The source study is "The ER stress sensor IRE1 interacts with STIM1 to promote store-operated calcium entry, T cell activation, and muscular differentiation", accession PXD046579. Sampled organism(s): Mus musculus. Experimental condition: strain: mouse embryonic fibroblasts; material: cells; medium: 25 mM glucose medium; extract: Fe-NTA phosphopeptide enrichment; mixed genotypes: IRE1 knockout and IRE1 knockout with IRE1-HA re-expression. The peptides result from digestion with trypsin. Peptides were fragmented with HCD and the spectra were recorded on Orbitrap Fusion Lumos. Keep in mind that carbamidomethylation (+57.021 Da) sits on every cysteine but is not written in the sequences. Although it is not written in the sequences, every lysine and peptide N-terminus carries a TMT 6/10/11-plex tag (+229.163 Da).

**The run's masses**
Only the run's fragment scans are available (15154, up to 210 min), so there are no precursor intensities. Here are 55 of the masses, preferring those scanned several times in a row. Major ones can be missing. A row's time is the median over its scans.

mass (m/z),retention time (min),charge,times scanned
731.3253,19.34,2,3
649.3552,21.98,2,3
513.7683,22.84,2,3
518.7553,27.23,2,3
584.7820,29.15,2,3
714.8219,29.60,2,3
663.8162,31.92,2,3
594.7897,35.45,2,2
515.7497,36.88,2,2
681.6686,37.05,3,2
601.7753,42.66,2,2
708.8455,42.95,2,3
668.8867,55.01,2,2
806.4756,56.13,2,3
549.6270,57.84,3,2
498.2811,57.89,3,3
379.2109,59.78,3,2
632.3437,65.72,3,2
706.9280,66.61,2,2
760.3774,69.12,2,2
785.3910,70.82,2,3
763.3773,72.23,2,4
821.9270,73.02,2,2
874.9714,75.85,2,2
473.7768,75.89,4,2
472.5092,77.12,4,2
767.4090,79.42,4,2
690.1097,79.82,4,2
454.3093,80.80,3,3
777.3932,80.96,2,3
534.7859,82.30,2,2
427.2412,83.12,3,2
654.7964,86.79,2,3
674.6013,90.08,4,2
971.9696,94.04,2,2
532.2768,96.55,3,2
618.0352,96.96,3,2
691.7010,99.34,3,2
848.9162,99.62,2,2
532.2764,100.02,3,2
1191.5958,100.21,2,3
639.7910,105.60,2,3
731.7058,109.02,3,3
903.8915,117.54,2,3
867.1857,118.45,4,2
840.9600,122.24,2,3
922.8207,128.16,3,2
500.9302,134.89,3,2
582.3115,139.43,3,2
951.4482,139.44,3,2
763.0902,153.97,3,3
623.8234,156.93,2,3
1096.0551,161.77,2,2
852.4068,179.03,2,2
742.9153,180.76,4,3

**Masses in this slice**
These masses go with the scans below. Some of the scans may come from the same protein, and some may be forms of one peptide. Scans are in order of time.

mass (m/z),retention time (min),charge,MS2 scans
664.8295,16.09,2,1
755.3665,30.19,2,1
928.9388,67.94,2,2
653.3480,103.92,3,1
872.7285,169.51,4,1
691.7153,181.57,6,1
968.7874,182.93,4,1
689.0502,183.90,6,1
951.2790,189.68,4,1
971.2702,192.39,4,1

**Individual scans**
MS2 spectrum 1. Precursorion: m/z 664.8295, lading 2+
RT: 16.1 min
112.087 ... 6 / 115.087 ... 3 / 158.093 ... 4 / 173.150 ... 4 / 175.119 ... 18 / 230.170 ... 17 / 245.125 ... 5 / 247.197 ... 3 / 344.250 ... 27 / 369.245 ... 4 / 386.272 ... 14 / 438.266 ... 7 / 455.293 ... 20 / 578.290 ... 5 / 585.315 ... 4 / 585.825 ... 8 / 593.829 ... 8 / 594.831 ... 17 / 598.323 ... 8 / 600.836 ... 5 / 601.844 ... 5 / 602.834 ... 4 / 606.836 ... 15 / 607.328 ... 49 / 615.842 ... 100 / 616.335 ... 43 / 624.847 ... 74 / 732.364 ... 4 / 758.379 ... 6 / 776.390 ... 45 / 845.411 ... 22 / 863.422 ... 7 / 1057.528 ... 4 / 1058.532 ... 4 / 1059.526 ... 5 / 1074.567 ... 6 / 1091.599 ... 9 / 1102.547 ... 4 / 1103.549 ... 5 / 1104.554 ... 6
Peak labels: Imm-R-NH3 = 112.09, y1-NH3 = 158.09, y1 = 175.12, whole tag = 230.17, y2-NH3 = 245.13, b1 = 386.27, b2-H3PO4 = 455.29, y6 = 578.29, parent-H3PO4++ = 615.84, y8-H2O = 758.38, y8 = 776.39, y9-H3PO4 = 845.41
Sequences that fit:
#1 RS(ph)PTGSTASR (very likely)

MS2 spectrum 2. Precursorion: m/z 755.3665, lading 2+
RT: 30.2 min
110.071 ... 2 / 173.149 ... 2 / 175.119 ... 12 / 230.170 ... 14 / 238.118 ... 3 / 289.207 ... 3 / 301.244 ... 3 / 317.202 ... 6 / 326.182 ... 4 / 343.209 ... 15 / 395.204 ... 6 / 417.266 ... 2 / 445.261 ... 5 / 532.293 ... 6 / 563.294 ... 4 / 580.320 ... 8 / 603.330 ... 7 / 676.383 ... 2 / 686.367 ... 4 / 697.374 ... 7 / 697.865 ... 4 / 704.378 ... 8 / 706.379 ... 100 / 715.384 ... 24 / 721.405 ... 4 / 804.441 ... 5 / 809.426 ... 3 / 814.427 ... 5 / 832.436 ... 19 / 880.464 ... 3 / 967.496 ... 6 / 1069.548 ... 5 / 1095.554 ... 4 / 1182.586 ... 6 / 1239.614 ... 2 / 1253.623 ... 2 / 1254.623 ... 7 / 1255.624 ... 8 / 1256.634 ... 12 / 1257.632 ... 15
Peak labels: y1 = 175.12, whole tag = 230.17, a1 = 289.21, b1 = 317.20, y3-NH3 = 326.18, y3 = 343.21, a2 = 417.27, b2 = 445.26, b3 = 532.29, y6-H3PO4 = 580.32, b4 = 603.33, a5 = 676.38, b5-H2O = 686.37, b5 = 704.38, parent-H3PO4++ = 706.38, a6 = 804.44, y8-H3PO4 = 809.43, b6-H2O = 814.43, b6 = 832.44, y9-H3PO4 = 880.46, y10-H3PO4 = 967.50, b9-H3PO4 = 1069.55, y11-H3PO4 = 1095.55
Sequences that fit:
#1 SQSATQPAS(ph)PAR (near certain)

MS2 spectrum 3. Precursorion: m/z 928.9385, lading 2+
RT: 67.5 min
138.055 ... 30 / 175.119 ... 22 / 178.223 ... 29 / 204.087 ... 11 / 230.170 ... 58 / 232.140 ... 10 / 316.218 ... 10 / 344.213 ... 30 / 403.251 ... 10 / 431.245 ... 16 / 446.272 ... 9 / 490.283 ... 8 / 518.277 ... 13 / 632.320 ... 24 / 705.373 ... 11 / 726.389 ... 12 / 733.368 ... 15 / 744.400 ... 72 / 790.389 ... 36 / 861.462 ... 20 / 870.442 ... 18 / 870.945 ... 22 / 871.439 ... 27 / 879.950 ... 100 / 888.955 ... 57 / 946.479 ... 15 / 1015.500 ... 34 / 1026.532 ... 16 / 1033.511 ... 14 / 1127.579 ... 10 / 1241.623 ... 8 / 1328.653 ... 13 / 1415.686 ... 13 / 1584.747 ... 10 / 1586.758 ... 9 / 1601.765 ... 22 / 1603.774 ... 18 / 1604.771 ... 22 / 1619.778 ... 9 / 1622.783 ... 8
Peak labels: y1 = 175.12, whole tag = 230.17, y2 = 232.14, a1 = 316.22, b1 = 344.21, a2 = 403.25, b2 = 431.25, y4 = 446.27, a3 = 490.28, b3 = 518.28, b4 = 632.32, a5 = 705.37, y7-H2O = 726.39, b5 = 733.37, y7 = 744.40, b6 = 790.39, y9-H3PO4 = 870.44, b7-H2O = 871.44, parent-H3PO4++ = 879.95, b8 = 946.48, b9-H3PO4 = 1015.50, y11-H3PO4 = 1026.53, y12-H3PO4 = 1127.58, y13-H3PO4 = 1241.62, y14-H3PO4 = 1328.65, y15-H3PO4 = 1415.69
Sequences that fit:
#1 NSSNTGVGS(ph)PSNTIGR (likely)
#2 NSSNTGVGSPS(ph)NTIGR (long shot)

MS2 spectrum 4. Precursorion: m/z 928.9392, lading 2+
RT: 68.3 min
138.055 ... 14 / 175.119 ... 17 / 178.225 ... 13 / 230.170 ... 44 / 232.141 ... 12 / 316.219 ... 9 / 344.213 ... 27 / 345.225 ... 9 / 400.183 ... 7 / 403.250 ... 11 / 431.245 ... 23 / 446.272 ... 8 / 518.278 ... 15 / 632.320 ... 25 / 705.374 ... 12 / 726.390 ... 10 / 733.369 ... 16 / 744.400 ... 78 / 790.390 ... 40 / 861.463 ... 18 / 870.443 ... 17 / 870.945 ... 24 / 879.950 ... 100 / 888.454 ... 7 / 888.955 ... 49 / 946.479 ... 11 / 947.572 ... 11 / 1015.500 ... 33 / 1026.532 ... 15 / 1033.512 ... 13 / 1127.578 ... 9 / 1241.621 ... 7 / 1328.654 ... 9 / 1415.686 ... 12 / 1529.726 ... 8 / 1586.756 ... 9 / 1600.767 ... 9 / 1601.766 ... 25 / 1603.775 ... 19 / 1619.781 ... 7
Peak labels: y1 = 175.12, whole tag = 230.17, y2 = 232.14, a1 = 316.22, b1 = 344.21, y3 = 345.23, internal PSNT = 400.18, a2 = 403.25, b2 = 431.25, y4 = 446.27, b3 = 518.28, b4 = 632.32, a5 = 705.37, y7-H2O = 726.39, b5 = 733.37, y7 = 744.40, b6 = 790.39, y9-H3PO4 = 870.44, parent-H3PO4++ = 879.95, b8 = 946.48, b9-H3PO4 = 1015.50, y11-H3PO4 = 1026.53, y12-H3PO4 = 1127.58, y13-H3PO4 = 1241.62, y14-H3PO4 = 1328.65, y15-H3PO4 = 1415.69
Sequences that fit:
#1 NSSNTGVGS(ph)PSNTIGR (very likely)
#2 NSSNTGVGSPS(ph)NTIGR (long shot)

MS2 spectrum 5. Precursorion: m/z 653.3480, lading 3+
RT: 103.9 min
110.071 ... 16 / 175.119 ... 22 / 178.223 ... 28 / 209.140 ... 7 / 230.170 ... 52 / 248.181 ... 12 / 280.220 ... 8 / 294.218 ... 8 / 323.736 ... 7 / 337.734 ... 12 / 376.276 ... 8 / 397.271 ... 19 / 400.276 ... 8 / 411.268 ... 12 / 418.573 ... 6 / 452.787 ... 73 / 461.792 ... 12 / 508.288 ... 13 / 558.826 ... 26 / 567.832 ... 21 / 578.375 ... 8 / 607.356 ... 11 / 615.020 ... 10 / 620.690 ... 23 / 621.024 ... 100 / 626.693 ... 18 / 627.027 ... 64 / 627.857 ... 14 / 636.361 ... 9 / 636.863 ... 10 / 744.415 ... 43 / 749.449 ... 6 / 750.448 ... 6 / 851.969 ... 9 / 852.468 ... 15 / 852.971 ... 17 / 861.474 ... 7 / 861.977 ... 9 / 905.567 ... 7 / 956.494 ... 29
Peak labels: Imm-H = 110.07, y1 = 175.12, whole tag = 230.17, b1++ = 294.22, b2++ = 337.73, b3++ = 411.27, b4-H3PO4++ = 452.79, y4 = 508.29, b6-H3PO4++ = 558.83, y5 = 607.36, parent-H3PO4+++ = 620.69, y6 = 744.42, y8 = 956.49
Sequences that fit:
#1 KSFT(ph)PDHVVYAR (near certain)

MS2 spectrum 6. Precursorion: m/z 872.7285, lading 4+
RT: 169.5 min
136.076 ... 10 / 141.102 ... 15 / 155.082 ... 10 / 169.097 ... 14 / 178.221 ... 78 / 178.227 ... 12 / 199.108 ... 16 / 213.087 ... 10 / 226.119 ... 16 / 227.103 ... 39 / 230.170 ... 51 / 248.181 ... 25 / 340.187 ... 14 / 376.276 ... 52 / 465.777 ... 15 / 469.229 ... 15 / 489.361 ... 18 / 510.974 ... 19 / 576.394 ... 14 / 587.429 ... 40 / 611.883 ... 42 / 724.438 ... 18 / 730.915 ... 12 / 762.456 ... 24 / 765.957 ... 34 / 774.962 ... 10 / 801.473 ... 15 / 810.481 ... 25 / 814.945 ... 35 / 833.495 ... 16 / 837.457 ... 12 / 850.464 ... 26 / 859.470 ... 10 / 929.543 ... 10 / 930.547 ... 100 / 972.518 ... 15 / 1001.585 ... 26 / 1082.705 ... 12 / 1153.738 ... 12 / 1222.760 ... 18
Peak labels: internal AP-CO = 141.10, internal AP = 169.10, internal PE-CO = 199.11, internal PQ = 226.12, internal PE = 227.10, whole tag = 230.17, internal PEI = 340.19, y1 = 376.28, y7++ = 465.78, internal PEIE = 469.23, y2 = 489.36, y3 = 576.39, b1 = 587.43, b8-H3PO4++ = 611.88, b10-H3PO4++ = 724.44, y5 = 762.46, b11-H3PO4++ = 774.96, b12-H3PO4++ = 810.48, b11-H2O++ = 814.95, y6 = 833.50, y14++ = 837.46, b12-H2O++ = 850.46, b12++ = 859.47, y7 = 930.55, b14++ = 972.52, y8 = 1001.59, b6 = 1082.71, b7 = 1153.74, b8-H3PO4 = 1222.76
Sequences that fit:
#1 KPPSTLAS(ph)PQTAPEIETSIAPAGESIK (near certain)

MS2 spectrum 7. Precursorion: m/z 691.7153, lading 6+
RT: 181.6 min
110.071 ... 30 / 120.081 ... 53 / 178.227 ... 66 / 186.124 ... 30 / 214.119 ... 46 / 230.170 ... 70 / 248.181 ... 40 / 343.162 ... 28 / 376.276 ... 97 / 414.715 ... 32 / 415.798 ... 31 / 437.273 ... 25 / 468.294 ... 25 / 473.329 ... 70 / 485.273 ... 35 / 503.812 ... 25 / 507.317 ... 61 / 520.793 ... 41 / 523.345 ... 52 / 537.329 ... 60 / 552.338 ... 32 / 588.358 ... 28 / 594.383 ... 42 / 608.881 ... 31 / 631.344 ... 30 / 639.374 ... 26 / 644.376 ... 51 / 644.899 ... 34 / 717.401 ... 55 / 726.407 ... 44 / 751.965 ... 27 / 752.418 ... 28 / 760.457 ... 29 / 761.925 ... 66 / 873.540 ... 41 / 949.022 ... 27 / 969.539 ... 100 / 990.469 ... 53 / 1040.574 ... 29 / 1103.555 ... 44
Peak labels: Imm-F = 120.08, whole tag = 230.17, y1 = 376.28, y3++ = 415.80, y2 = 473.33, b7++ = 537.33, y6++ = 588.36, b9++ = 639.37, y7++ = 644.90, b11-H2O++ = 717.40, b11++ = 726.41, y9++ = 751.97, b12++ = 761.93
Sequences that fit:
#1 KAPGFGGFGSSAVSGGSTAAM(ox)ITETIIETDKPK (very likely)

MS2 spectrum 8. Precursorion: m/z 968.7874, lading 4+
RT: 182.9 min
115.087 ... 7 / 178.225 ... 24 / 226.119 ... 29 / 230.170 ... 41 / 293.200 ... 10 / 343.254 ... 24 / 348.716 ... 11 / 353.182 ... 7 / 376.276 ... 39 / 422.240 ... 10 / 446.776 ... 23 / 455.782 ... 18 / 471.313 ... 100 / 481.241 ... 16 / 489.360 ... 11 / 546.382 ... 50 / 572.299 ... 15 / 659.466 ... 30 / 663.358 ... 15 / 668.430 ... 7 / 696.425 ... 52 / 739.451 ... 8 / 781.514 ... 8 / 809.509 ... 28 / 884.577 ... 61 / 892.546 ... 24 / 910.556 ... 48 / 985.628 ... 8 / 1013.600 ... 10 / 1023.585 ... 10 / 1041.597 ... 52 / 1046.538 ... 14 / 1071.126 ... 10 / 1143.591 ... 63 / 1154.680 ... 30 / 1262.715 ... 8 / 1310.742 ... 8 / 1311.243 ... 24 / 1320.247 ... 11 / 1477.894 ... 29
Peak labels: internal QP = 226.12, whole tag = 230.17, b1 = 343.25, internal PPSA = 353.18, y1 = 376.28, b2 = 471.31, internal PPSAQ = 481.24, y2 = 489.36, y3 = 546.38, y4 = 659.47, a4 = 668.43, b4 = 696.43, y12++ = 739.45, a5 = 781.51, b5 = 809.51, y6 = 884.58, b6-H2O = 892.55, b6 = 910.56, y7 = 985.63, a7 = 1013.60, b7-H2O = 1023.59, b7 = 1041.60, b8 = 1154.68, y23-H3PO4++ = 1310.74, y23-H3PO4++ 13C = 1311.24, y12 = 1477.89
Sequences that fit:
#1 LQPQITMIPPSAQPPRTQT(ph)PPLGQTPQLGLK (toss-up)
#2 LQPQITMIPPS(ph)AQPPRTQTPPLGQTPQLGLK (long shot)
#3 LQPQITMIPPSAQPPRT(ph)QTPPLGQTPQLGLK (long shot)

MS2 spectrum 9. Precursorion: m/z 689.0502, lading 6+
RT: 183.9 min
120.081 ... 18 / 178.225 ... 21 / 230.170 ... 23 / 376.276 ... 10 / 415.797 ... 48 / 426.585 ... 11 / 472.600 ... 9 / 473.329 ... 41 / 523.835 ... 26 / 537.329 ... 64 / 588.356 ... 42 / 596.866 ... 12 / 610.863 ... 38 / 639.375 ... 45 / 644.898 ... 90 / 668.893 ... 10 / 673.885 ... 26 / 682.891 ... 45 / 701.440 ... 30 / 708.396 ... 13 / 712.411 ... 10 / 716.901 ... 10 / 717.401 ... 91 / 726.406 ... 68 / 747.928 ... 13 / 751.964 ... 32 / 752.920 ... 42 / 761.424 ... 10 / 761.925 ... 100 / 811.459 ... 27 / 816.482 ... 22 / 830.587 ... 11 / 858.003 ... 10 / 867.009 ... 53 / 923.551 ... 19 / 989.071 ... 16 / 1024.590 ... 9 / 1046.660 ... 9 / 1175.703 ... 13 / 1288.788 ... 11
Compared with scan 7, the neutral mass is about 15.99 Da lighter. Recurring here: that scan's b11++, b12++, y1, y2, y3++, y6++, y7++ and y9++.
Peak labels: Imm-F = 120.08, whole tag = 230.17, y1 = 376.28, y3++ = 415.80, y2 = 473.33, y5++ = 523.84, b7++ = 537.33, y6++ = 588.36, b8++ = 610.86, b9++ = 639.38, y7++ = 644.90, b10-H2O++ = 673.89, b10++ = 682.89, y8++ = 701.44, b11-H2O++ = 717.40, b11++ = 726.41, y9++ = 751.96, b12-H2O++ = 752.92, b12++ = 761.93, b13++ = 811.46, y10++ = 816.48, y3 = 830.59, y11-H2O++ = 858.00, y11++ = 867.01, y12++ = 923.55, y13++ = 989.07, y14++ = 1024.59, y5 = 1046.66, y6 = 1175.70, y7 = 1288.79
Sequences that fit:
#1 KAPGFGGFGSSAVSGGSTAAMITETIIETDKPK (near certain)

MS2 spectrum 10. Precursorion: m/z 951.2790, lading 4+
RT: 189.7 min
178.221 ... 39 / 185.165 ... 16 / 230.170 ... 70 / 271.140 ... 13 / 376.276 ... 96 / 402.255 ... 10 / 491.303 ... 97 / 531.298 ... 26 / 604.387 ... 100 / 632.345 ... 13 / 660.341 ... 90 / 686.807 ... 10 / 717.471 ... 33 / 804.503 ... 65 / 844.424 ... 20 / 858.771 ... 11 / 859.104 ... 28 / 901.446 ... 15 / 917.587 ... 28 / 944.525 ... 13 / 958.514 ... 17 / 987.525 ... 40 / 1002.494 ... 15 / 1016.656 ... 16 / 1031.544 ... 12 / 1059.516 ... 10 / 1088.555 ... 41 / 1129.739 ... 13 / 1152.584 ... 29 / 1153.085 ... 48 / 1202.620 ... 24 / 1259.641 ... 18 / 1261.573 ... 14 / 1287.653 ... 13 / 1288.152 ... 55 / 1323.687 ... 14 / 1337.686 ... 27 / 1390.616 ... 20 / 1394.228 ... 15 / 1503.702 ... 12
Peak labels: whole tag = 230.17, internal VNG = 271.14, y1 = 376.28, b2 = 402.26, y2 = 491.30, b3 = 531.30, y3 = 604.39, a4 = 632.35, b4 = 660.34, y4 = 717.47, y5 = 804.50, b6 = 844.42, b7 = 901.45, y6 = 917.59, b15++ = 987.53, b8 = 1002.49, y7 = 1016.66, b9 = 1059.52, b17++ = 1088.56, y8 = 1129.74, b18++ = 1152.58, b18++ 13C = 1153.09, b11 = 1261.57, b21++ = 1287.65, b12 = 1390.62, b13 = 1503.70
Sequences that fit:
#1 ATEEPSGTGSDELIKSDQVNGVLVLSLLDK (near certain)

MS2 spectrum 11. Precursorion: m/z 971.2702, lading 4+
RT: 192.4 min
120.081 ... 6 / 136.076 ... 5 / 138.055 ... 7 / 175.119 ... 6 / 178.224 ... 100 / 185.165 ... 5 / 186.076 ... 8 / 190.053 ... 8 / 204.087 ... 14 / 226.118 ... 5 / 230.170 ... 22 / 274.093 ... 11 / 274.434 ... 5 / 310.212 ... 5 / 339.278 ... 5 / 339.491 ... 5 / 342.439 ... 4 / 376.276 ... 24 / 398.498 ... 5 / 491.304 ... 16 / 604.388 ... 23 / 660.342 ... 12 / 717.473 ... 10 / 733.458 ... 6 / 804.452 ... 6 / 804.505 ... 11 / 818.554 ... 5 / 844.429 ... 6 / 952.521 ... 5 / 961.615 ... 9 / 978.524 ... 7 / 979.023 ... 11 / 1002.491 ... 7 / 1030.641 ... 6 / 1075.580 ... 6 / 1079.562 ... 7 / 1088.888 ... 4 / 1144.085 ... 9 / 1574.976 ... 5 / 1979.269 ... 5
Against scan 10, the neutral mass is about 79.96 Da heavier. Recurring here: scan 10's b4, b6, b8, y1, y2, y3, y4 and y5.
Peak labels: whole tag = 230.17, y1 = 376.28, y2 = 491.30, y3 = 604.39, b4 = 660.34, y4 = 717.47, y5 = 804.51, b6 = 844.43, b15-H3PO4++ = 978.52, b15-H3PO4++ 13C = 979.02, b8 = 1002.49, b17-H3PO4++ = 1079.56
Sequences that fit:
#1 ATEEPSGTGS(ph)DELIKSDQVNGVLVLSLLDK (likely)
#2 ATEEPSGTGSDELIKS(ph)DQVNGVLVLSLLDK (long shot)
#3 ATEEPSGT(ph)GSDELIKSDQVNGVLVLSLLDK (long shot)

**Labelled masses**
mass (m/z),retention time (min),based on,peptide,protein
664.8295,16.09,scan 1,RS(ph)PTGSTASR,Clasp1
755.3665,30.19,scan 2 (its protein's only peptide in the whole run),SQSATQPAS(ph)PAR,Alkbh3 (rests on one peptide)
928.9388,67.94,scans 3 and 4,NSSNTGVGS(ph)PSNTIGR (site uncertain),Clasp1
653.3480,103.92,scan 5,KSFT(ph)PDHVVYAR,Cavin1
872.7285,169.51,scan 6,KPPSTLAS(ph)PQTAPEIETSIAPAGESIK,Gon4l
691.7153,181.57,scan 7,KAPGFGGFGSSAVSGGSTAAM(ox)ITETIIETDKPK,Arcn1
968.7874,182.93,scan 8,LQPQITMIPPSAQPPRTQT(ph)PPLGQTPQLGLK (site uncertain),Eif4g2
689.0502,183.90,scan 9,KAPGFGGFGSSAVSGGSTAAMITETIIETDKPK,Arcn1
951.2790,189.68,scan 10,ATEEPSGTGSDELIKSDQVNGVLVLSLLDK,Cavin1
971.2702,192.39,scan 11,ATEEPSGTGS(ph)DELIKSDQVNGVLVLSLLDK (site uncertain),Cavin1

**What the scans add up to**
- Scans 1, 3 and 4: 2 peptides of CLIP-associating protein 1 (Clasp1, Q80TV8). These scans cover residues 571-580 and 1080-1095 of its 1535 residues.
- Scans 5, 10 and 11: 2 peptides of Caveolae-associated protein 1 (Cavin1, O54724). These scans cover residues 33-62 and 301-312 of its 392 residues.